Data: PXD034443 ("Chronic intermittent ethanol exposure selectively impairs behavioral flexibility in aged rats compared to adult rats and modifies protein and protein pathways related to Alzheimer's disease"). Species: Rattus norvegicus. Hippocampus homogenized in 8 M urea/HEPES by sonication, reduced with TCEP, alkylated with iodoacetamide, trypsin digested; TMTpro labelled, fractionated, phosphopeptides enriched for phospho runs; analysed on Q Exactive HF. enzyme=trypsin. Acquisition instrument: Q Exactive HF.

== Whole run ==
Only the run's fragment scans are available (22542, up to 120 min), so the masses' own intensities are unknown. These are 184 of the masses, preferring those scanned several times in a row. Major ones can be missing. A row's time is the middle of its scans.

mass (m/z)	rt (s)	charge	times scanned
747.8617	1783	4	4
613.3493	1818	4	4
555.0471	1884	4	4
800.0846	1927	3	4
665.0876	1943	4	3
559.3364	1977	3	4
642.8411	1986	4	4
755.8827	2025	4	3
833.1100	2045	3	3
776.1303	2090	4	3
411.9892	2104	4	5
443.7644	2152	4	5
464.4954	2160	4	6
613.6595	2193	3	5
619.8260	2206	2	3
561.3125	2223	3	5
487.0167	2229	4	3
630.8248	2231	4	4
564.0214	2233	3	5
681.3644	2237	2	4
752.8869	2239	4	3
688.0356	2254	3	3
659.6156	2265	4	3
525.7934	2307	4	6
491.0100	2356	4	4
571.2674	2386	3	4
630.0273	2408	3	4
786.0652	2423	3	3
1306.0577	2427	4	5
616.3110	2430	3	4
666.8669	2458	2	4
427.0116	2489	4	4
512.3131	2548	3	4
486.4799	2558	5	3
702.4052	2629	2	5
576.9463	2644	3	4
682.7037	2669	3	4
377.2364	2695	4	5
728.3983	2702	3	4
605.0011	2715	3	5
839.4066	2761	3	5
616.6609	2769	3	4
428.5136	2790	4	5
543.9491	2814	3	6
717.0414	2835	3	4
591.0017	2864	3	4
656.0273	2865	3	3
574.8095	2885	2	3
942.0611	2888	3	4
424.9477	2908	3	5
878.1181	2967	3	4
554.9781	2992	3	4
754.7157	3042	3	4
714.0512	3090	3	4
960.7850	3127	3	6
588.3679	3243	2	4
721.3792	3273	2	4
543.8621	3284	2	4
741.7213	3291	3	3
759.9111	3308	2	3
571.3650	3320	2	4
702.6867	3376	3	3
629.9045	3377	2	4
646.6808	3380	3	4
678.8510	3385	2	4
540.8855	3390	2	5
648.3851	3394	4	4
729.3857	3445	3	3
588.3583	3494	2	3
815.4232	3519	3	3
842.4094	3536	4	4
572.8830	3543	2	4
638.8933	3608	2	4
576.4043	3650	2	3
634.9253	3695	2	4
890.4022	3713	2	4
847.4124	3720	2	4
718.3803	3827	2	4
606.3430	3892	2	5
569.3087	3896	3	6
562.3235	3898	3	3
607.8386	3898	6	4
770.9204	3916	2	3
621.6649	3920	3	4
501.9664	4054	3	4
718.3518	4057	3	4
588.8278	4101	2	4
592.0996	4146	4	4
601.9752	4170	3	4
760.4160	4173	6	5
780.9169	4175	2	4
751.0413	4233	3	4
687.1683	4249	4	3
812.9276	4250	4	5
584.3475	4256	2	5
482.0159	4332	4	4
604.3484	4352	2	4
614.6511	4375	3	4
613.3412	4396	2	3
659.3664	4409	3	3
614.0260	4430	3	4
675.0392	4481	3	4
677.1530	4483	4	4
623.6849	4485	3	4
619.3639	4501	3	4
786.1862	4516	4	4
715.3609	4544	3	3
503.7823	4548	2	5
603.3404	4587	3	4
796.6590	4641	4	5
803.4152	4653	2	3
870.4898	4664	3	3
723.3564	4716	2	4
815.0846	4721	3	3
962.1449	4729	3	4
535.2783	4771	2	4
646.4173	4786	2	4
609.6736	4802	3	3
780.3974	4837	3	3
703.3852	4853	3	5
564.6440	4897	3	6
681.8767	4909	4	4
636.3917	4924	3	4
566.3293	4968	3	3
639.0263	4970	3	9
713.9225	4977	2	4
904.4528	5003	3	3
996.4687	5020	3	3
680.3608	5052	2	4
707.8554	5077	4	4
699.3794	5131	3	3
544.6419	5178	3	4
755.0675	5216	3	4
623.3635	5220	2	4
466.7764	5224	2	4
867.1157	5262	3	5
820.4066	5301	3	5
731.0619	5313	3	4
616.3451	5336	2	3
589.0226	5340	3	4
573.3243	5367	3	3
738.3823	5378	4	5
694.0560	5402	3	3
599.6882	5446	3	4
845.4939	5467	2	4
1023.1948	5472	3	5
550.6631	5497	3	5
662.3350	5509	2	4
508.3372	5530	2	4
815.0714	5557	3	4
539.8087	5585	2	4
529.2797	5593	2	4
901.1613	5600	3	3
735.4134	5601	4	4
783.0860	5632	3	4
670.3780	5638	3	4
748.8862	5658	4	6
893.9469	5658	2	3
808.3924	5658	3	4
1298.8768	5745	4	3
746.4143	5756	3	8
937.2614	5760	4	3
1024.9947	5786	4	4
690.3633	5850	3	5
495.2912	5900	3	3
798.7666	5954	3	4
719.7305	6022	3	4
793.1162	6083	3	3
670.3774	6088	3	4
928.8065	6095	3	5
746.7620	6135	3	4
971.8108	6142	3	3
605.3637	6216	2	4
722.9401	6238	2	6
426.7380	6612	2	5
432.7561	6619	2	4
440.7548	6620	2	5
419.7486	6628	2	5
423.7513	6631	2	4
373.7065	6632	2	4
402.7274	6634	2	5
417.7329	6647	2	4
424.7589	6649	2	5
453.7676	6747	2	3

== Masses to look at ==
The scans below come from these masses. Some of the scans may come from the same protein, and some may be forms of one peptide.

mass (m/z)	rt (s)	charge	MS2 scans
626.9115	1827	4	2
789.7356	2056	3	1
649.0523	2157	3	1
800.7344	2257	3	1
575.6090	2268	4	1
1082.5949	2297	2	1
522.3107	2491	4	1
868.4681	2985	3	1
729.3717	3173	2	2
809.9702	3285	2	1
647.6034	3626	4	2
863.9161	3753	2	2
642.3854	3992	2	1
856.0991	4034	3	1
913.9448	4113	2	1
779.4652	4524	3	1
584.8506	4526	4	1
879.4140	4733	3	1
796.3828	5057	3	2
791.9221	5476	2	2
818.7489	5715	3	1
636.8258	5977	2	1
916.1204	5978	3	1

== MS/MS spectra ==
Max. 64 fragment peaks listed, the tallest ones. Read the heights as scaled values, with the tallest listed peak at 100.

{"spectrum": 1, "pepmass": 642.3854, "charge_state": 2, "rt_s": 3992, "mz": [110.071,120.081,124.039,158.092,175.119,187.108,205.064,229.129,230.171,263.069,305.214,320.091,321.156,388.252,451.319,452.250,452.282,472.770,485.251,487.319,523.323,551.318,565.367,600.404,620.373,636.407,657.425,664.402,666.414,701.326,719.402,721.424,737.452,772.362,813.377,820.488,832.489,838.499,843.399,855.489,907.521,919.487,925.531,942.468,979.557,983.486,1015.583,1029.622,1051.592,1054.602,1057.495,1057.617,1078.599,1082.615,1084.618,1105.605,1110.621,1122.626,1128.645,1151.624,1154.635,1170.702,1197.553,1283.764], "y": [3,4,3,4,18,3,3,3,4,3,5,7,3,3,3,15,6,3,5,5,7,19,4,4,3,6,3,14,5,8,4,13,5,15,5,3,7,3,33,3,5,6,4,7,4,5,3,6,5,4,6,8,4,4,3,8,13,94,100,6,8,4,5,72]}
Peak labels: 120.081 [imm. F], 158.092 [y1-NH3], 175.119 [y1], 229.129 [y2-NH3], 305.214 [whole tag], 452.282 [b1], 565.367 [b2], 666.414 [b3], 719.402 [y7], 737.452 [b4], 820.488 [b5-H2O], 832.489 [y8], 838.499 [b5], 907.521 [b6-H2O], 925.531 [b6], 1283.764 [parent]
Leading candidate: [TMTpro]-FLTATSLAR, very likely
From: Kynurenine/alpha-aminoadipate aminotransferase, mitochondrial (Aadat, Q64602)

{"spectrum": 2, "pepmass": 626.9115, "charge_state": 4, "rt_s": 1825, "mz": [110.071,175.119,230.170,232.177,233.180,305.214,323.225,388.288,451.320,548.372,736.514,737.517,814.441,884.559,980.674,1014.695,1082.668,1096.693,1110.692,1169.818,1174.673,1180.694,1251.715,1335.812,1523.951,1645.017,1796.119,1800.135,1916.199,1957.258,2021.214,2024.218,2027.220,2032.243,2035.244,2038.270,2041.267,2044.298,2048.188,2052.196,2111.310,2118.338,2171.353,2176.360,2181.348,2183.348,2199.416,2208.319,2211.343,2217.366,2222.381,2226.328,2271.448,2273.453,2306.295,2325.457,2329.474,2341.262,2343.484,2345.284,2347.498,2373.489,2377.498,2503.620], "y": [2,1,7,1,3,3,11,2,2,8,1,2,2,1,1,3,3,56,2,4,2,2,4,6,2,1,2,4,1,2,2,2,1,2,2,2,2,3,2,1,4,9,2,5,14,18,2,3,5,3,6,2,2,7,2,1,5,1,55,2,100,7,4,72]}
Peak labels: 305.214 [whole tag], 451.320 [y1], 548.372 [y2], 737.517 [b1], 884.559 [y7++], 980.674 [y3], 1169.818 [b2], 1335.812 [y6], 1957.258 [b6]
Leading candidate: [TMTpro]-K[TMTpro]K[TMTpro]PEEK[TMTpro]PK[TMTpro], very likely
From: Neurofilament heavy polypeptide (Nefh, P16884)

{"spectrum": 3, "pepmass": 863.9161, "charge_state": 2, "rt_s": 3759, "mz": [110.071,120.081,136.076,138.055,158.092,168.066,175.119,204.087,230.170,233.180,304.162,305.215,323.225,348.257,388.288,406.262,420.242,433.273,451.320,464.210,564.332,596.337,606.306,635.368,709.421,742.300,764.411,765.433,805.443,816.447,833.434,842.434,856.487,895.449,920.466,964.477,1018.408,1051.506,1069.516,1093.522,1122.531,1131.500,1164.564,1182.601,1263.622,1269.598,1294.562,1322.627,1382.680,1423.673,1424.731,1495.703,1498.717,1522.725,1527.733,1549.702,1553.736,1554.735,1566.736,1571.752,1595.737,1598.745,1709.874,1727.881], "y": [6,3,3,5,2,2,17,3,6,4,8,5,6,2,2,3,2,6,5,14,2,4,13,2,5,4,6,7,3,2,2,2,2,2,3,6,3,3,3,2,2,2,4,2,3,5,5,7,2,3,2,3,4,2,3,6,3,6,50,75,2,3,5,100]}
Peak labels: 120.081 [imm. F], 136.076 [imm. Y], 158.092 [y1-NH3], 175.119 [y1], 305.215 [whole tag], 433.273 [b1], 464.210 [y4], 596.337 [b2], 709.421 [b3], 742.300 [y6], 856.487 [b4], 1018.408 [y8], 1131.500 [y9], 1263.622 [b7], 1294.562 [y10]
Leading candidate: [TMTpro]-QYIFEYDSSDR, very likely
From: Teneurin-2 (Tenm2, Q9R1K2)
Probably co-isolated: [TMTpro]-TGTAEMSSILEER (2+, m/z 864.44): 304.162 [y2], 564.332 [b3], 635.368 [b4], 764.411 [b5], 833.434 [y7], 895.449 [b6], 964.477 [y8], 1069.516 [b8], 1093.522 [y9], 1164.564 [y10], 1182.601 [b9], 1322.627 [y12], 1424.731 [b11]

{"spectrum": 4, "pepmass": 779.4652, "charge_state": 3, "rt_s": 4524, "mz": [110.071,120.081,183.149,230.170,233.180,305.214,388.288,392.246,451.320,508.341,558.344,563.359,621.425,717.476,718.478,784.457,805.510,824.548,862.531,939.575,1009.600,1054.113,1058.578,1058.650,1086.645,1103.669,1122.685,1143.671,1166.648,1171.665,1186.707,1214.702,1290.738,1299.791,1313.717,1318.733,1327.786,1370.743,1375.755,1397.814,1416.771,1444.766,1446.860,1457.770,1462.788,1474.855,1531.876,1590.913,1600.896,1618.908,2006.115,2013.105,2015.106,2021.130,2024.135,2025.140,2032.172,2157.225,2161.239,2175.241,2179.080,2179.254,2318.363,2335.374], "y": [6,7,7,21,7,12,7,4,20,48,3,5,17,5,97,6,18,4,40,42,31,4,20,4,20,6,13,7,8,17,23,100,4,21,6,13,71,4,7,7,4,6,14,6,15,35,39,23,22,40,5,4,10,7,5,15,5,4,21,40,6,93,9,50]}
Peak labels: 120.081 [imm. F], 305.214 [whole tag], 392.246 [b1], 451.320 [y1], 508.341 [y2], 621.425 [y3], 718.478 [y4], 805.510 [y5], 824.548 [b2], 862.531 [y6], 939.575 [b3], 1009.600 [y7], 1058.650 [a4], 1086.645 [b4], 1122.685 [y8], 1186.707 [a5], 1214.702 [b5], 1299.791 [a6], 1327.786 [b6], 1397.814 [y10], 1446.860 [a7], 1474.855 [b7], 1531.876 [b8], 1590.913 [a9], 1600.896 [b9-H2O], 1618.908 [b9]
Leading candidate: [TMTpro]-SK[TMTpro]DFQLFGSPLGK[TMTpro], near certain
From: Serotransferrin (Tf, P12346)

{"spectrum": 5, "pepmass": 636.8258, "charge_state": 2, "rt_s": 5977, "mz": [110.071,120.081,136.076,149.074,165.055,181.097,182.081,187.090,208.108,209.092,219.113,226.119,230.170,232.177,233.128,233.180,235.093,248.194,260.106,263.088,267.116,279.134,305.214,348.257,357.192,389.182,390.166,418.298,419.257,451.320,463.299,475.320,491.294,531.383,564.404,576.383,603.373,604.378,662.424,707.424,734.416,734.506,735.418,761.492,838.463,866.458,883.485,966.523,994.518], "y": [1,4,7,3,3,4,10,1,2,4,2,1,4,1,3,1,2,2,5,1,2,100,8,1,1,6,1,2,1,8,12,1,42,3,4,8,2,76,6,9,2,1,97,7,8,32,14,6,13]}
Peak labels: 136.076 [imm. Y], 182.081 [y1], 226.119 [int. QP], 235.093 [int. MM-CO], 260.106 [int. MQ], 263.088 [int. MM], 279.134 [y2], 305.214 [whole tag], 389.182 [y3-H2O], 390.166 [y3-NH3], 463.299 [a1], 491.294 [b1], 576.383 [a2], 604.378 [b2], 707.424 [a3], 735.418 [b3], 838.463 [a4], 866.458 [b4], 966.523 [a5], 994.518 [b5]
Leading candidate: [TMTpro]-WLMMQPY, near certain
From: Proline-rich coiled-coil 2C (Prrc2c, A0ABK0LXS5)

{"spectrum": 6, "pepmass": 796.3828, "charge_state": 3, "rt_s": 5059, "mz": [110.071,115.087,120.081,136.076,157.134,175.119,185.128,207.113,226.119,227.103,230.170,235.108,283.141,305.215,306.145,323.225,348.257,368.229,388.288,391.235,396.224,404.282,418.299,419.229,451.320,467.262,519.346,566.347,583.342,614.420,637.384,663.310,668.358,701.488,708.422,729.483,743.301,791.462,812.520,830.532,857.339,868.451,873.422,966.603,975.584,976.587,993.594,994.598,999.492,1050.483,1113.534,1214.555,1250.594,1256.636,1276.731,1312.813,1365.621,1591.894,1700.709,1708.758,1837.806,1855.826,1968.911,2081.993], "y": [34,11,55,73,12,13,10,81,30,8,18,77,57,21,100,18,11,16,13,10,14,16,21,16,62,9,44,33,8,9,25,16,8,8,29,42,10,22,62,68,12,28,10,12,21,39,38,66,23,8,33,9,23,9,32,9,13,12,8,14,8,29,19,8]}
Peak labels: 110.071 [imm. H], 120.081 [imm. F], 157.134 [int. AL-CO], 185.128 [int. AL], 207.113 [a2], 235.108 [b2], 305.215 [whole tag], 306.145 [b3], 391.235 [a4], 419.229 [b4], 451.320 [y1], 566.347 [y2], 637.384 [y3], 708.422 [y4], 868.451 [y5], 999.492 [y6], 1113.534 [y7], 1250.594 [y8], 1365.621 [y9], 1708.758 [y12], 1837.806 [y13-H2O], 1855.826 [y13], 1968.911 [y14], 2081.993 [y15]
Leading candidate: SFALLFDDIDHNMC[Carbamidomethyl]AADK[TMTpro], near certain
From: Protein O-GlcNAcase (Oga, Q8VIJ5)

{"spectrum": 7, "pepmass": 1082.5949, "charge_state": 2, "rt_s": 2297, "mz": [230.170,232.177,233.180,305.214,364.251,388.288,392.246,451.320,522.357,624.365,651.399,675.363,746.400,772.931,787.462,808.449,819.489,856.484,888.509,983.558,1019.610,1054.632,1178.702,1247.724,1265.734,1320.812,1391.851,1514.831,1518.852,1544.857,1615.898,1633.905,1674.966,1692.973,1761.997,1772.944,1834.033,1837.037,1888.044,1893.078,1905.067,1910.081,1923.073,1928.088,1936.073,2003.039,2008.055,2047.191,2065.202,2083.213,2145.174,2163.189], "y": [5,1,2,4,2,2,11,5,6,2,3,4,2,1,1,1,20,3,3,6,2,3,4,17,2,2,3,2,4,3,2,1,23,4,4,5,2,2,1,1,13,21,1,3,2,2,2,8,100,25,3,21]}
Peak labels: 305.214 [whole tag], 364.251 [a1], 392.246 [b1], 451.320 [y1], 522.357 [y2], 624.365 [b7-H3PO4++], 651.399 [y3], 675.363 [b4], 746.400 [b5], 772.931 [b10-H3PO4++], 787.462 [int. PGEAK[TMTpro]], 808.449 [b11-H3PO4++], 819.489 [y5], 888.509 [y6-H3PO4], 1178.702 [b6], 1247.724 [b7-H3PO4], 1320.812 [y7-H3PO4], 1391.851 [y8-H3PO4], 1544.857 [b10-H3PO4], 1615.898 [b11-H3PO4], 1674.966 [y11-H3PO4], 1772.944 [y11]
Leading candidate: [TMTpro]-SPGEAK[TMTpro]S[Phospho]PAEAK[TMTpro], near certain
From: Neurofilament heavy polypeptide (Nefh, P16884)

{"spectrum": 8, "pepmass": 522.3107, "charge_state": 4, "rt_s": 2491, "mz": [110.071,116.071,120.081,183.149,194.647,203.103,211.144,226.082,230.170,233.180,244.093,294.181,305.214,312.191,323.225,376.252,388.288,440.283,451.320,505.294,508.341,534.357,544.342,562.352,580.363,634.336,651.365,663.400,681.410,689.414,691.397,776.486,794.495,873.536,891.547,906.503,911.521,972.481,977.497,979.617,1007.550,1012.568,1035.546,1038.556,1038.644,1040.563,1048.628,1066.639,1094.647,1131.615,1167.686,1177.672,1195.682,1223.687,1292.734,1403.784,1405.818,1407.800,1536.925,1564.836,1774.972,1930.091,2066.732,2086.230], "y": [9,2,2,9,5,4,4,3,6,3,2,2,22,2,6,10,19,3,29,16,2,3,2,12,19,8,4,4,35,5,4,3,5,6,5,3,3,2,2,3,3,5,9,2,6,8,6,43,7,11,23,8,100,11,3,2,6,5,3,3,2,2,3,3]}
Peak labels: 183.149 [int. PL-CO], 211.144 [int. PL], 294.181 [int. PLT-H2O], 305.214 [whole tag], 312.191 [int. PLT], 376.252 [b1], 451.320 [y1], 505.294 [b2], 562.352 [y2-H2O], 580.363 [y2], 634.336 [b3], 663.400 [y3-H2O], 681.410 [y3], 691.397 [int. EEK[TMTpro]], 776.486 [y4-H2O], 794.495 [y4], 873.536 [y5-H2O], 891.547 [y5], 1038.644 [a4], 1048.628 [b4-H2O], 1066.639 [b4], 1167.686 [a5], 1177.672 [b5-H2O], 1195.682 [b5], 1292.734 [b6], 1405.818 [b7], 2086.230 [parent]
Leading candidate: [TMTpro]-AEEK[TMTpro]EPLTEK[TMTpro], near certain
From: Neurofilament heavy polypeptide (Nefh, P16884)

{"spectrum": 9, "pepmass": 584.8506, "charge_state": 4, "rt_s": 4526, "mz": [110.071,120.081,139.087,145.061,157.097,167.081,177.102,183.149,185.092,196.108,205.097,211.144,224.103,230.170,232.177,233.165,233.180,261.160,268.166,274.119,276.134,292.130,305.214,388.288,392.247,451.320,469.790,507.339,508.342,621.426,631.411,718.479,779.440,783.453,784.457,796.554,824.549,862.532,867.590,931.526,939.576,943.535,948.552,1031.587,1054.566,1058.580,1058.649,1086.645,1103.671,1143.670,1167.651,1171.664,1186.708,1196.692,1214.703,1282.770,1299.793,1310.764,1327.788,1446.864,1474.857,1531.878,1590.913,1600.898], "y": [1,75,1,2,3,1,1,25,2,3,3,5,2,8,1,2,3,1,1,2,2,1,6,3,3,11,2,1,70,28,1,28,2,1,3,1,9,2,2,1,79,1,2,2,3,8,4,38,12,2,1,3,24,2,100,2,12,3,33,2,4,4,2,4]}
The same neutral mass as scan 4, in a different charge state and at about the same time. Shared peaks include scan 4's b6, b7, b8, y1, y2, y3, y4 and y6.
Peak labels: 120.081 [imm. F], 145.061 [int. GS], 157.097 [int. SP-CO], 167.081 [int. SP-H2O], 177.102 [int. FG-CO], 183.149 [int. PL-CO], 185.092 [int. SP], 205.097 [int. FG], 211.144 [int. PL], 233.165 [int. LF-CO], 261.160 [int. LF], 268.166 [int. PLG], 274.119 [int. FGS-H2O], 276.134 [int. FQ], 292.130 [int. FGS], 305.214 [whole tag], 392.247 [b1], 451.320 [y1], 508.342 [y2], 621.426 [y3], 718.479 [y4], 796.554 [a2], 824.549 [b2], 862.532 [y6], 939.576 [b3], 943.535 [b12++], 1058.649 [a4], 1086.645 [b4], 1186.708 [a5], 1196.692 [b5-H2O], 1214.703 [b5], 1299.793 [a6], 1310.764 [b6-NH3], 1327.788 [b6], 1446.864 [a7], 1474.857 [b7], 1531.878 [b8], 1600.898 [b9-H2O]
Leading candidate: [TMTpro]-SK[TMTpro]DFQLFGSPLGK[TMTpro], near certain
From: Serotransferrin (Tf, P12346)

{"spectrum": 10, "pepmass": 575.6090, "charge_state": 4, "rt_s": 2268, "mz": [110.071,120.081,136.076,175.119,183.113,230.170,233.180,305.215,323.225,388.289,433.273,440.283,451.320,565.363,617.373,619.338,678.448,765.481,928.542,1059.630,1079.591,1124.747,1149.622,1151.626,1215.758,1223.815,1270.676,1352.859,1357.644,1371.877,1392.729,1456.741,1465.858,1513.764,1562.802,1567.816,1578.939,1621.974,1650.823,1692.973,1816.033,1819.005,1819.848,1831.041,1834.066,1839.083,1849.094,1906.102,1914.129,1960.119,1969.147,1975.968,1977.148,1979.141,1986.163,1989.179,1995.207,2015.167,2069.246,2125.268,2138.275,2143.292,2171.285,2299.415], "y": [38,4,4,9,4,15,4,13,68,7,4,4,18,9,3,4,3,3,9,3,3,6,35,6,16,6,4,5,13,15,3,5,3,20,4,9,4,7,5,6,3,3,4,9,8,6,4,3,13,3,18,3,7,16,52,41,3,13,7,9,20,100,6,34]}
Peak labels: 136.076 [imm. Y], 305.215 [whole tag], 451.320 [y1], 565.363 [y2], 678.448 [y3], 765.481 [y4], 928.542 [y5], 1371.877 [b4], 1621.974 [b6], 1849.094 [b8], 2299.415 [parent]
Leading candidate: [TMTpro]-K[TMTpro]K[TMTpro]SDYSLNK[TMTpro], very likely
From: Syndetin (Vps50, F1LSG8)

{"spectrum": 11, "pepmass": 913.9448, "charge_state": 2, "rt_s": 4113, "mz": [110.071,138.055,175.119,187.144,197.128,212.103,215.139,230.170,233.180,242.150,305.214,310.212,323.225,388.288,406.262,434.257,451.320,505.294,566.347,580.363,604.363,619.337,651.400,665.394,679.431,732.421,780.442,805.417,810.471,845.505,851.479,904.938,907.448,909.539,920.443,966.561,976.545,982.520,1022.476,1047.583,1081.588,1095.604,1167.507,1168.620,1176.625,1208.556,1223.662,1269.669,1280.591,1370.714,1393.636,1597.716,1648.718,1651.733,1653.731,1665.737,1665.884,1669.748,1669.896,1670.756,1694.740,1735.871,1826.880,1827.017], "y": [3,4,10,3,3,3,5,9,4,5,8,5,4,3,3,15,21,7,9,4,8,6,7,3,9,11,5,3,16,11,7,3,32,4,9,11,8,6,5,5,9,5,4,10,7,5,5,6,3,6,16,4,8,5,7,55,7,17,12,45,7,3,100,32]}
Peak labels: 175.119 [y1], 305.214 [whole tag], 406.262 [a1], 434.257 [b1], 619.337 [b3], 805.417 [b4], 904.938 [parent-H2O++], 907.448 [y7], 920.443 [b5], 1022.476 [y8], 1167.507 [b7], 1208.556 [y9], 1280.591 [b8], 1393.636 [y11], 1826.880 [parent]
Leading candidate: [TMTpro]-EGQWDC[Carbamidomethyl]SIC[Carbamidomethyl]LVR, near certain
From: E3 SUMO-protein ligase RanBP2 (Ranbp2, A0A8I5YC36)
Probably co-isolated: [TMTpro]-EAVQLMAEAEK[TMTpro] (2+, m/z 914.01): 451.320 [y1], 505.294 [b2], 580.363 [y2], 604.363 [b3], 651.400 [y3], 732.421 [b4], 780.442 [y4], 845.505 [b5], 851.479 [y5], 976.545 [b6], 982.520 [y6], 1047.583 [b7], 1095.604 [y7], 1176.625 [b8], 1223.662 [y8]

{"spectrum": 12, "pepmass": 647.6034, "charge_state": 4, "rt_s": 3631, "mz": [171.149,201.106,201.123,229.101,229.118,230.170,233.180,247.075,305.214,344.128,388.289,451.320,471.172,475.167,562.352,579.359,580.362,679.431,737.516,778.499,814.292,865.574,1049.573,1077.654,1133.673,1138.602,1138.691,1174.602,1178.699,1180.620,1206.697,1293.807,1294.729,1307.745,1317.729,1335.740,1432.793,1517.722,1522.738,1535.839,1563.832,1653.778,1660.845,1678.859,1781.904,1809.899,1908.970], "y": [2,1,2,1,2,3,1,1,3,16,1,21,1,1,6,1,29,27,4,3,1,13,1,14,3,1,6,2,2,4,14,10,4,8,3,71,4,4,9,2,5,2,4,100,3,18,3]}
Peak labels: 201.106 [int. PM-CO], 201.123 [int. VE-CO], 229.101 [int. PM], 229.118 [int. VE], 247.075 [int. MD], 305.214 [whole tag], 344.128 [int. PMD], 451.320 [y1], 471.172 [int. PDEE], 475.167 [int. PMDM], 562.352 [y2-H2O], 580.362 [y2], 679.431 [y3], 737.516 [b1], 778.499 [y4], 865.574 [b2], 1077.654 [b4], 1178.699 [a5], 1206.697 [b5], 1307.745 [a6], 1317.729 [b6-H2O], 1335.740 [b6], 1432.793 [b7], 1535.839 [a8], 1563.832 [b8], 1660.845 [b9-H2O], 1678.859 [b9], 1781.904 [a10], 1809.899 [b10], 1908.970 [b11]
Leading candidate: [TMTpro]-K[TMTpro]QPDEEPMDMVVEK[TMTpro], near certain
From: Protein O-GlcNAcase (Oga, Q8VIJ5)

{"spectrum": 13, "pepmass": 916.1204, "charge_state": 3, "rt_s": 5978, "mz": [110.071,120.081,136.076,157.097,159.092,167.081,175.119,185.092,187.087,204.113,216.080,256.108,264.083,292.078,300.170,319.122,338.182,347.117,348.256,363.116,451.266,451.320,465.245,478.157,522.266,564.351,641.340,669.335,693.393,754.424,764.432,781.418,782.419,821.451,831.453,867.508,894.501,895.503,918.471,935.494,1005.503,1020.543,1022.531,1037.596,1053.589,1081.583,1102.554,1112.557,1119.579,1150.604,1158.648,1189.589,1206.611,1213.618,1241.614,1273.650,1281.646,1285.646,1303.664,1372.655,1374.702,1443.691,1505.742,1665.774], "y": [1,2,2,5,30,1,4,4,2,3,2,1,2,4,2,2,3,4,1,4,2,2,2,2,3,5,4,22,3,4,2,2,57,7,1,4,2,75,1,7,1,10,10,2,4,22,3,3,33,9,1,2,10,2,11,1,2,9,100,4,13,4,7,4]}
Peak labels: 120.081 [imm. F], 136.076 [imm. Y], 157.097 [int. PS-CO], 159.092 [imm. W], 167.081 [int. PS-H2O], 175.119 [y1], 185.092 [int. PS], 264.083 [int. C[Carbamidomethyl]M-CO], 292.078 [int. C[Carbamidomethyl]M], 300.170 [int. LW], 319.122 [int. WC[Carbamidomethyl]-CO], 338.182 [y2], 347.117 [int. WC[Carbamidomethyl]], 363.116 [int. C[Carbamidomethyl]MA], 451.266 [y3], 465.245 [b1], 478.157 [int. WC[Carbamidomethyl]M], 522.266 [b2], 564.351 [y4], 641.340 [a3], 669.335 [b3], 693.393 [y5], 754.424 [a4], 764.432 [y6], 782.419 [b4], 821.451 [y7], 867.508 [a5], 895.503 [b5], 918.471 [y8-NH3], 935.494 [y8], 1005.503 [y9-NH3], 1022.531 [y9], 1053.589 [a6], 1081.583 [b6], 1102.554 [y10-NH3], 1119.579 [y10], 1189.589 [y11-NH3], 1206.611 [y11], 1213.618 [a7], 1241.614 [b7], 1285.646 [y12-H2O], 1303.664 [y12], 1372.655 [b8], 1374.702 [y13], 1443.691 [b9], 1505.742 [y14], 1665.774 [y15]
Leading candidate: [TMTpro]-C[Carbamidomethyl]GFLLWC[Carbamidomethyl]MAPSPSNGAELLYR, near certain
From: Receptor expression-enhancing protein 5 (Reep5, B2RZ37)

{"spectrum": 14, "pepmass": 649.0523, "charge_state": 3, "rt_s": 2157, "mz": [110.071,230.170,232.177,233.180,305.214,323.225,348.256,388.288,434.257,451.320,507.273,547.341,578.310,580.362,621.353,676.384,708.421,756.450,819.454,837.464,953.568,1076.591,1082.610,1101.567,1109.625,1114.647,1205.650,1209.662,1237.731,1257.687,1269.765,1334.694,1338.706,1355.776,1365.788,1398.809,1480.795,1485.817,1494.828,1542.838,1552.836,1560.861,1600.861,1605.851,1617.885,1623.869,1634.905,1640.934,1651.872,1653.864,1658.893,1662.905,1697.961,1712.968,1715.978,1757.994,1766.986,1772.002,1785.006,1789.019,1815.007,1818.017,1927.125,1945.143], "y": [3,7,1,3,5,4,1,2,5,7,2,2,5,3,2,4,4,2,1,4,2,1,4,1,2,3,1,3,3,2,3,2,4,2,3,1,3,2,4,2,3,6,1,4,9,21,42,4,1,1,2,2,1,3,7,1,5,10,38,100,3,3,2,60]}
Peak labels: 305.214 [whole tag], 434.257 [b1], 451.320 [y1], 547.341 [b2], 580.362 [y2], 676.384 [b3], 708.421 [y3], 756.450 [y7++], 819.454 [y4-H2O], 837.464 [y4], 1237.731 [b5], 1269.765 [y5], 1365.788 [b6], 1398.809 [y6], 1494.828 [b7], 1945.143 [parent]
Leading candidate: [TMTpro]-ELEK[TMTpro]EQEK[TMTpro], very likely
From: Proline-rich coiled-coil 2C (Prrc2c, A0ABK0LXS5)

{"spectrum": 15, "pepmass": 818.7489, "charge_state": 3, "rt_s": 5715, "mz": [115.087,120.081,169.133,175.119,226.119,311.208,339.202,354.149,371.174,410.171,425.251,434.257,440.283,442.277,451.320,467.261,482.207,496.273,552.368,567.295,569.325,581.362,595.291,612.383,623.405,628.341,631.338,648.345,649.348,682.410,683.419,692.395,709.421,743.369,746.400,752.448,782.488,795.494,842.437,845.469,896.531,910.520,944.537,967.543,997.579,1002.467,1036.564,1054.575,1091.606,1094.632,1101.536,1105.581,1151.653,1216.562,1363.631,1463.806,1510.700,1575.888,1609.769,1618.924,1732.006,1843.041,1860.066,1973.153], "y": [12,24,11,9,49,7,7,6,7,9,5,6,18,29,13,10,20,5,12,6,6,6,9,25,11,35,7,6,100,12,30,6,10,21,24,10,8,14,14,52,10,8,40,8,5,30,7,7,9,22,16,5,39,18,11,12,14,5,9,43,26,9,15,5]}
Peak labels: 120.081 [imm. F], 175.119 [y1], 410.171 [int. FFD], 425.251 [y4-NH3], 434.257 [b1], 442.277 [y4], 628.341 [y6], 631.338 [b3-H2O], 649.348 [b3], 743.369 [y7], 746.400 [b4], 842.437 [y8], 845.469 [b5], 944.537 [b6], 1002.467 [y9], 1091.606 [b7], 1101.536 [y10], 1216.562 [y11], 1363.631 [y12], 1510.700 [y13], 1609.769 [y14]
Leading candidate: [TMTpro]-ETNPVVFFDVC[Carbamidomethyl]VDGEPLGR, near certain
From: E3 SUMO-protein ligase RanBP2 (Ranbp2, A0A8I5YC36)

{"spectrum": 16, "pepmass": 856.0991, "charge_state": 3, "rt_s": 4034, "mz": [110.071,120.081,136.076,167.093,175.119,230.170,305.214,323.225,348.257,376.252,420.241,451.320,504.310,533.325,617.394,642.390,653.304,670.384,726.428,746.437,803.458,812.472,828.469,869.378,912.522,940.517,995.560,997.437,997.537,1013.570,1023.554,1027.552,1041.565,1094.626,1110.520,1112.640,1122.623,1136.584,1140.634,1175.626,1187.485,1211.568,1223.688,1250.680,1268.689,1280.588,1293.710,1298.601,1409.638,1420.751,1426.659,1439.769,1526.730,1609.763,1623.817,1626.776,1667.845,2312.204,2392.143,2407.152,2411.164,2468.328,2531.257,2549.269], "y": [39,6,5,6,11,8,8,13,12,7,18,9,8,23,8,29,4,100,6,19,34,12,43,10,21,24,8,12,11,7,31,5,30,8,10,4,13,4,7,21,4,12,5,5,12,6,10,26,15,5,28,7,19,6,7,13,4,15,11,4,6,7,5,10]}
Peak labels: 110.071 [imm. H], 120.081 [imm. F], 175.119 [y1], 305.214 [whole tag], 348.257 [a1], 376.252 [b1], 504.310 [b2], 617.394 [b3], 653.304 [y4], 746.437 [b4], 803.458 [b5], 869.378 [y6], 912.522 [a6], 940.517 [b6], 997.437 [y7], 1013.570 [a7], 1023.554 [b7-H2O], 1041.565 [b7], 1110.520 [y8], 1112.640 [a8], 1122.623 [b8-H2O], 1140.634 [b8], 1211.568 [y9], 1250.680 [b9-H2O], 1268.689 [b9], 1280.588 [y10-H2O], 1298.601 [y10], 1409.638 [y11-NH3], 1426.659 [y11], 1609.763 [y13-NH3], 1626.776 [y13]
Leading candidate: [TMTpro]-AQLEGHTVQSTLQSEEW[Oxidation]FR, likely
From: Neurofilament heavy polypeptide (Nefh, P16884), if the peptide is right

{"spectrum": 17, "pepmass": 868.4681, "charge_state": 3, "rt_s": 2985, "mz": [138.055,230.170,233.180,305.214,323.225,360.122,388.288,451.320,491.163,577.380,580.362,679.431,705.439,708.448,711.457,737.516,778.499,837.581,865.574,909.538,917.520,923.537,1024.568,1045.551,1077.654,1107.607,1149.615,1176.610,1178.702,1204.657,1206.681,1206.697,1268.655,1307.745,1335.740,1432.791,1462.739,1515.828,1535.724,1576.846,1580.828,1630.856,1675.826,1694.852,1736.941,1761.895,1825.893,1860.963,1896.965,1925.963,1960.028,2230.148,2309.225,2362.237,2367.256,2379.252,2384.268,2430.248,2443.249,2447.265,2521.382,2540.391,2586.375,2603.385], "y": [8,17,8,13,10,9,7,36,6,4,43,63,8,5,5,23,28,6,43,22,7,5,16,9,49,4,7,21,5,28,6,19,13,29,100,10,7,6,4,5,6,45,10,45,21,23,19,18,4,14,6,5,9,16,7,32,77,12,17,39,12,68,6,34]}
Compared with scan 12, the neutral mass is about 16.00 Da heavier. Recurring here: scan 12's b4, b5, b6, b7, y1, y2, y3 and y4. Moved by the same mass: that scan's b9 to 1694.852, b10 to 1825.893.
Peak labels: 305.214 [whole tag], 360.122 [int. PM[Oxidation]D], 451.320 [y1], 491.163 [int. PM[Oxidation]DM], 580.362 [y2], 679.431 [y3], 737.516 [b1], 778.499 [y4], 837.581 [a2], 865.574 [b2], 909.538 [y5], 1024.568 [y6], 1077.654 [b4], 1107.607 [y7-CH4SO], 1178.702 [a5], 1204.657 [y8-CH4SO], 1206.697 [b5], 1268.655 [y8], 1307.745 [a6], 1335.740 [b6], 1432.791 [b7], 1462.739 [y10-CH4SO], 1515.828 [b8-CH4SO], 1630.856 [b9-CH4SO], 1694.852 [b9], 1761.895 [b10-CH4SO], 1825.893 [b10], 1860.963 [b11-CH4SO], 1960.028 [b12-CH4SO], 2603.385 [parent]
Leading candidate: [TMTpro]-K[TMTpro]QPDEEPM[Oxidation]DMVVEK[TMTpro], near certain
From: Protein O-GlcNAcase (Oga, Q8VIJ5)

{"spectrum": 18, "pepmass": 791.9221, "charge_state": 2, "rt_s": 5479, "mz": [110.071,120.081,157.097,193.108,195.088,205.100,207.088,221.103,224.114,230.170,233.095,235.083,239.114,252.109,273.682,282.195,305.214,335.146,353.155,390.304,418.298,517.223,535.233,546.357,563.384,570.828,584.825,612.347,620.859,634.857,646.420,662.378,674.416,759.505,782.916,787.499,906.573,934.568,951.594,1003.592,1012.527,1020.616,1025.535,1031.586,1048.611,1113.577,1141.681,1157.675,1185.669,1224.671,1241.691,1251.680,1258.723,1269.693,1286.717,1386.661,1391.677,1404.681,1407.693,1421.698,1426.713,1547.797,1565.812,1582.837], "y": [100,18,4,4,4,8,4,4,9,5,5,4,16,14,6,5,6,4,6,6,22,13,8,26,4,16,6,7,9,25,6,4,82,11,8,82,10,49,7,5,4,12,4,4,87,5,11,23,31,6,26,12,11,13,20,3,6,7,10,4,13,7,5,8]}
Peak labels: 110.071 [imm. H], 120.081 [imm. F], 205.100 [int. TM-CO], 221.103 [int. HT-H2O], 224.114 [int. NH-CO], 233.095 [int. TM], 239.114 [int. HT], 252.109 [int. NH], 305.214 [whole tag], 335.146 [int. NHT-H2O], 353.155 [int. NHT], 390.304 [a1], 418.298 [b1], 517.223 [y4-H2O], 535.233 [y4], 546.357 [b2], 584.825 [b7-NH3++], 634.857 [b8-H2O++], 646.420 [a3], 674.416 [b3], 759.505 [a4], 782.916 [parent-H2O++], 787.499 [b4], 906.573 [a5], 934.568 [b5], 1020.616 [a6], 1031.586 [b6-NH3], 1048.611 [b6], 1157.675 [a7], 1185.669 [b7], 1258.723 [a8], 1269.693 [b8-NH3], 1286.717 [b8], 1582.837 [parent]
Leading candidate: [TMTpro]-LQQLFNHTMF, near certain
From: Myosin-10 (Myh10, Q9JLT0) (or a close relative)

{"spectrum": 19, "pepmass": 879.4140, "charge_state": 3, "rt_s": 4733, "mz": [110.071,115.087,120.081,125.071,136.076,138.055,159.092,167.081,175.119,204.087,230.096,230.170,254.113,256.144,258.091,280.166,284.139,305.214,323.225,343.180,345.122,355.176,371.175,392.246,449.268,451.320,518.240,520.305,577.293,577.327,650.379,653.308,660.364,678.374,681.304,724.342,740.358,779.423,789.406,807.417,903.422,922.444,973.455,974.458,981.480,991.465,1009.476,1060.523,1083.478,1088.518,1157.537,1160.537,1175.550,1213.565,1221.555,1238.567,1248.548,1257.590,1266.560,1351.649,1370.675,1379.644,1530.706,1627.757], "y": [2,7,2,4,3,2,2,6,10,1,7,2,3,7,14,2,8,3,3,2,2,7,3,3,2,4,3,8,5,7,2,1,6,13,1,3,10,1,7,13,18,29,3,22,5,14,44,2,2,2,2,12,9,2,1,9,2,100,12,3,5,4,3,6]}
Peak labels: 136.076 [imm. Y], 159.092 [imm. W], 175.119 [y1], 230.096 [int. PC[Carbamidomethyl]-CO], 256.144 [int. PW-CO], 258.091 [int. PC[Carbamidomethyl]], 284.139 [int. PW], 305.214 [whole tag], 345.122 [int. SPC[Carbamidomethyl]], 355.176 [int. PWA], 371.175 [int. PC[Carbamidomethyl]I], 392.246 [b1], 449.268 [b2], 518.240 [int. PWAY], 520.305 [b3], 577.293 [y5], 577.327 [b4], 650.379 [a5], 660.364 [b5-H2O], 678.374 [b5], 681.304 [int. PWAYY], 740.358 [y6], 779.423 [a6], 789.406 [b6-H2O], 807.417 [b6], 903.422 [y7], 922.444 [b7], 974.458 [y8], 981.480 [a8], 991.465 [b8-H2O], 1009.476 [b8], 1088.518 [b9-H2O], 1160.537 [y9], 1238.567 [a10], 1248.548 [b10-H2O], 1257.590 [y10], 1266.560 [b10], 1351.649 [a11], 1370.675 [y11], 1379.644 [b11], 1530.706 [y12], 1627.757 [y13]
Leading candidate: [TMTpro]-SGAGTEDSPC[Carbamidomethyl]IPWAYYSTVDR, near certain
From: Ceruloplasmin (Cp, P13635)

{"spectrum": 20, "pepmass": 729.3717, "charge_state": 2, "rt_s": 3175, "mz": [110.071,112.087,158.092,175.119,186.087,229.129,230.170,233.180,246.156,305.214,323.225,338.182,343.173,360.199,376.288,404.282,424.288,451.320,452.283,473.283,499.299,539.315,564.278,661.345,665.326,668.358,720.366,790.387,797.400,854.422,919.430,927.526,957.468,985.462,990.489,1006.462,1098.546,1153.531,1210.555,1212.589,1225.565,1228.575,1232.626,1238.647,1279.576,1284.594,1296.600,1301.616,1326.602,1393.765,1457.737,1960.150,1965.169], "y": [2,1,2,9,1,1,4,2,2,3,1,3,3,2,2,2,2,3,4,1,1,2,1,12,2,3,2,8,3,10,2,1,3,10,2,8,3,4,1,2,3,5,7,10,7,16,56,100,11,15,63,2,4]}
Peak labels: 112.087 [imm. R-NH3], 158.092 [y1-NH3], 175.119 [y1], 229.129 [y2-NH3], 246.156 [y2], 305.214 [whole tag], 343.173 [y3-NH3], 360.199 [y3], 424.288 [a1], 452.283 [b1], 473.283 [y4], 539.315 [b2], 661.345 [y6], 668.358 [b3], 720.366 [parent-H2O++], 790.387 [y7], 797.400 [b4], 854.422 [b5], 919.430 [y8], 957.468 [a6], 985.462 [b6], 1006.462 [y9], 1098.546 [b7], 1212.589 [b8], 1457.737 [parent]
Leading candidate: [TMTpro]-FSEEGMINAR, near certain
From: Teneurin-2 (Tenm2, Q9R1K2)

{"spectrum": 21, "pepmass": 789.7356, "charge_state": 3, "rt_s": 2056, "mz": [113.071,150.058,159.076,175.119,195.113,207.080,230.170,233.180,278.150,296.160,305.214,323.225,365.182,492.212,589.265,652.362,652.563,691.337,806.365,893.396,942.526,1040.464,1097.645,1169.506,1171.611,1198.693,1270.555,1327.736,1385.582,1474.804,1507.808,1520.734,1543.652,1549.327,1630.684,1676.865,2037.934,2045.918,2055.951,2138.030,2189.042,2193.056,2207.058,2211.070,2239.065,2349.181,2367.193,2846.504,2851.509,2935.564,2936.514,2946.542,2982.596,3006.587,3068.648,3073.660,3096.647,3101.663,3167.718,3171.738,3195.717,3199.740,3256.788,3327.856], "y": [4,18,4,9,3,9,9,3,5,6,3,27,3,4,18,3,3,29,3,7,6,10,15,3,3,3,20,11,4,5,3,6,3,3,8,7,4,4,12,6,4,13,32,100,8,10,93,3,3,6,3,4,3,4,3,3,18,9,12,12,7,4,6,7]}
Peak labels: 175.119 [y1], 305.214 [whole tag], 691.337 [y7], 806.365 [y8], 893.396 [y9], 1040.464 [y10], 1097.645 [b5], 1169.506 [y11], 1198.693 [b6], 1270.555 [y12], 1327.736 [b7], 1385.582 [y13], 1474.804 [b8], 1543.652 [y15], 1630.684 [y16], 1676.865 [b10], 2367.193 [parent]
Leading candidate: [TMTpro]-K[TMTpro]SSADTEFSDGSTAAER, near certain
From: 3'-5' RNA helicase YTHDC2 (Ythdc2, A0A8I5ZKH1)

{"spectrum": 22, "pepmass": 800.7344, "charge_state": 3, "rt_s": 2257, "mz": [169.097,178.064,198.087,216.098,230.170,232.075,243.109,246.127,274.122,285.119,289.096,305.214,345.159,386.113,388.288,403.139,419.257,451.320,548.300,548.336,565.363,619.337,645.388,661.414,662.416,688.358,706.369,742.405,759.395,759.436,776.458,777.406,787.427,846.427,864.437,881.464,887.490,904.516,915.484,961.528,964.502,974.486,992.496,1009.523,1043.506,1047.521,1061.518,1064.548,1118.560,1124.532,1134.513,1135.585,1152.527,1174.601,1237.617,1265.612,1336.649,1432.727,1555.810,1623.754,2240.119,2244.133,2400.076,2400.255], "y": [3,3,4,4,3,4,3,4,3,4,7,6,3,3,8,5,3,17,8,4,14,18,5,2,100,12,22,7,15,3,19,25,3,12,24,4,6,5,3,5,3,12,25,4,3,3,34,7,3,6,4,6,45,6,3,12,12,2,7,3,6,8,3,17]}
Peak labels: 198.087 [int. SQ-H2O], 216.098 [int. SQ], 232.075 [int. AC[Carbamidomethyl]], 243.109 [int. QN], 246.127 [int. C[Carbamidomethyl]I-CO], 274.122 [int. C[Carbamidomethyl]I], 289.096 [int. QC[Carbamidomethyl]], 305.214 [whole tag], 345.159 [int. C[Carbamidomethyl]IA], 403.139 [int. C[Carbamidomethyl]QN], 419.257 [b1], 451.320 [y1], 548.300 [b2], 548.336 [y2-NH3], 565.363 [y2], 619.337 [b3], 645.388 [y3-NH3], 662.416 [y3], 688.358 [b4-H2O], 706.369 [b4], 759.395 [b5-H2O], 759.436 [y4-NH3], 776.458 [y4], 777.406 [b5], 846.427 [b6-H2O], 864.437 [b6], 887.490 [y5-NH3], 904.516 [y5], 964.502 [a7], 974.486 [b7-H2O], 992.496 [b7], 1047.521 [y6-NH3], 1064.548 [y6], 1118.560 [y7-NH3], 1124.532 [a8], 1134.513 [b8-H2O], 1135.585 [y7], 1152.527 [b8], 1237.617 [a9], 1265.612 [b9], 1336.649 [b10]
Leading candidate: [TMTpro]-NEASASQC[Carbamidomethyl]IAC[Carbamidomethyl]QNPNK[TMTpro], near certain
From: E3 SUMO-protein ligase RanBP2 (Ranbp2, A0A8I5YC36)

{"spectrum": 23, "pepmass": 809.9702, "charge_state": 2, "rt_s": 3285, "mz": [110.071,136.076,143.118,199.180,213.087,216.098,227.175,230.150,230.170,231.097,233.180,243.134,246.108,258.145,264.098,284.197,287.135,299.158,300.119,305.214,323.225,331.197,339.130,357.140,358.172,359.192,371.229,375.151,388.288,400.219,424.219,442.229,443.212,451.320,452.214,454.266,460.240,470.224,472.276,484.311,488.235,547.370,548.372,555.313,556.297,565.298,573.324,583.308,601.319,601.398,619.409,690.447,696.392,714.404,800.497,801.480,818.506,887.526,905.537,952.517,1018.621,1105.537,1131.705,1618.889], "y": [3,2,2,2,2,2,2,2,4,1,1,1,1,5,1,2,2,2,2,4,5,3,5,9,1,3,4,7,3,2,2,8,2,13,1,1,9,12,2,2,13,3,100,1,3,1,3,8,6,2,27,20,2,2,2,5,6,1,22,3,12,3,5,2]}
Peak labels: 199.180 [int. II-CO], 213.087 [b2-H2O], 216.098 [int. SQ], 227.175 [int. II], 231.097 [b2], 246.108 [int. TSG], 258.145 [int. SGI], 284.197 [int. GII], 287.135 [int. SQA], 300.119 [b3-H2O], 305.214 [whole tag], 357.140 [b4-H2O], 358.172 [int. SQAA], 359.192 [int. TSGI], 371.229 [int. SGII], 375.151 [b4], 400.219 [int. LSQA], 451.320 [y1], 460.240 [a5], 470.224 [b5-H2O], 488.235 [b5], 548.372 [y2], 573.324 [a6], 583.308 [b6-H2O], 601.319 [b6], 601.398 [y3-H2O], 619.409 [y3], 690.447 [y4], 696.392 [b7-H2O], 714.404 [b7], 801.480 [y5-NH3], 818.506 [y5], 887.526 [y6-H2O], 905.537 [y6], 1018.621 [y7], 1131.705 [y8]
Leading candidate: ETSGIILSQAAPK[TMTpro], near certain
From: 11-beta-hydroxysteroid dehydrogenase 1 (Hsd11b1, P16232)

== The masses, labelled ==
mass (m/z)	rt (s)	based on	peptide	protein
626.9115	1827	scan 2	[TMTpro]-K[TMTpro]K[TMTpro]PEEK[TMTpro]PK[TMTpro]	Nefh
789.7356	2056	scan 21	[TMTpro]-K[TMTpro]SSADTEFSDGSTAAER	Ythdc2
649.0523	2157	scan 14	[TMTpro]-ELEK[TMTpro]EQEK[TMTpro]	Prrc2c
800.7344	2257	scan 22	[TMTpro]-NEASASQC[Carbamidomethyl]IAC[Carbamidomethyl]QNPNK[TMTpro]	Ranbp2
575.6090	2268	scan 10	[TMTpro]-K[TMTpro]K[TMTpro]SDYSLNK[TMTpro]	Vps50
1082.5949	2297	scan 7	[TMTpro]-SPGEAK[TMTpro]S[Phospho]PAEAK[TMTpro]	Nefh
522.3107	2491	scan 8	[TMTpro]-AEEK[TMTpro]EPLTEK[TMTpro]	Nefh
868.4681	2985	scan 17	[TMTpro]-K[TMTpro]QPDEEPM[Oxidation]DMVVEK[TMTpro]	Oga
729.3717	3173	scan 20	[TMTpro]-FSEEGMINAR	Tenm2
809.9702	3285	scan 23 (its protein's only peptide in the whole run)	ETSGIILSQAAPK[TMTpro]	Hsd11b1 (rests on one peptide)
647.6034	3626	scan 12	[TMTpro]-K[TMTpro]QPDEEPMDMVVEK[TMTpro]	Oga
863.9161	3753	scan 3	[TMTpro]-QYIFEYDSSDR	Tenm2
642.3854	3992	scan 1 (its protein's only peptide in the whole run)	[TMTpro]-FLTATSLAR	Aadat (rests on one peptide)
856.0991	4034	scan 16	[TMTpro]-AQLEGHTVQSTLQSEEW[Oxidation]FR (uncertain)	Nefh, if the peptide is right
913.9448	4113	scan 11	[TMTpro]-EGQWDC[Carbamidomethyl]SIC[Carbamidomethyl]LVR	Ranbp2
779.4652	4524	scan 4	[TMTpro]-SK[TMTpro]DFQLFGSPLGK[TMTpro]	Tf
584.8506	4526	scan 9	[TMTpro]-SK[TMTpro]DFQLFGSPLGK[TMTpro]	Tf
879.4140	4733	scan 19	[TMTpro]-SGAGTEDSPC[Carbamidomethyl]IPWAYYSTVDR	Cp
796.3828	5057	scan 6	SFALLFDDIDHNMC[Carbamidomethyl]AADK[TMTpro]	Oga
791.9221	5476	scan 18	[TMTpro]-LQQLFNHTMF	Myh10 (or a close relative)
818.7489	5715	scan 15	[TMTpro]-ETNPVVFFDVC[Carbamidomethyl]VDGEPLGR	Ranbp2
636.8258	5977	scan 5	[TMTpro]-WLMMQPY	Prrc2c
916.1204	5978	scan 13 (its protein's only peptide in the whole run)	[TMTpro]-C[Carbamidomethyl]GFLLWC[Carbamidomethyl]MAPSPSNGAELLYR	Reep5 (rests on one peptide)

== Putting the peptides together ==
- Scans 2, 7 and 8: 3 peptides of Neurofilament heavy polypeptide (Nefh, P16884). These scans cover residues 594-605, 924-933 and 1014-1021 of its 1072 residues. Scan 16 may belong here too.
- Scans 3 and 20: 2 peptides of Teneurin-2 (Tenm2, Q9R1K2). These scans cover residues 1950-1960 and 2079-2088 of its 2774 residues.
- Scans 5 and 14: 2 peptides of Proline-rich coiled-coil 2C (Prrc2c, A0ABK0LXS5). These scans cover residues 531-538 and 729-735 of its 2864 residues.
- Scans 6, 12 and 17: 2 peptides of Protein O-GlcNAcase (Oga, Q8VIJ5). These scans cover residues 168-185 and 458-471 of its 916 residues.
- Scans 11, 15 and 22: 3 peptides of E3 SUMO-protein ligase RanBP2 (Ranbp2, A0A8I5YC36). These scans cover residues 1474-1485, 1609-1624 and 2951-2969 of its 3114 residues.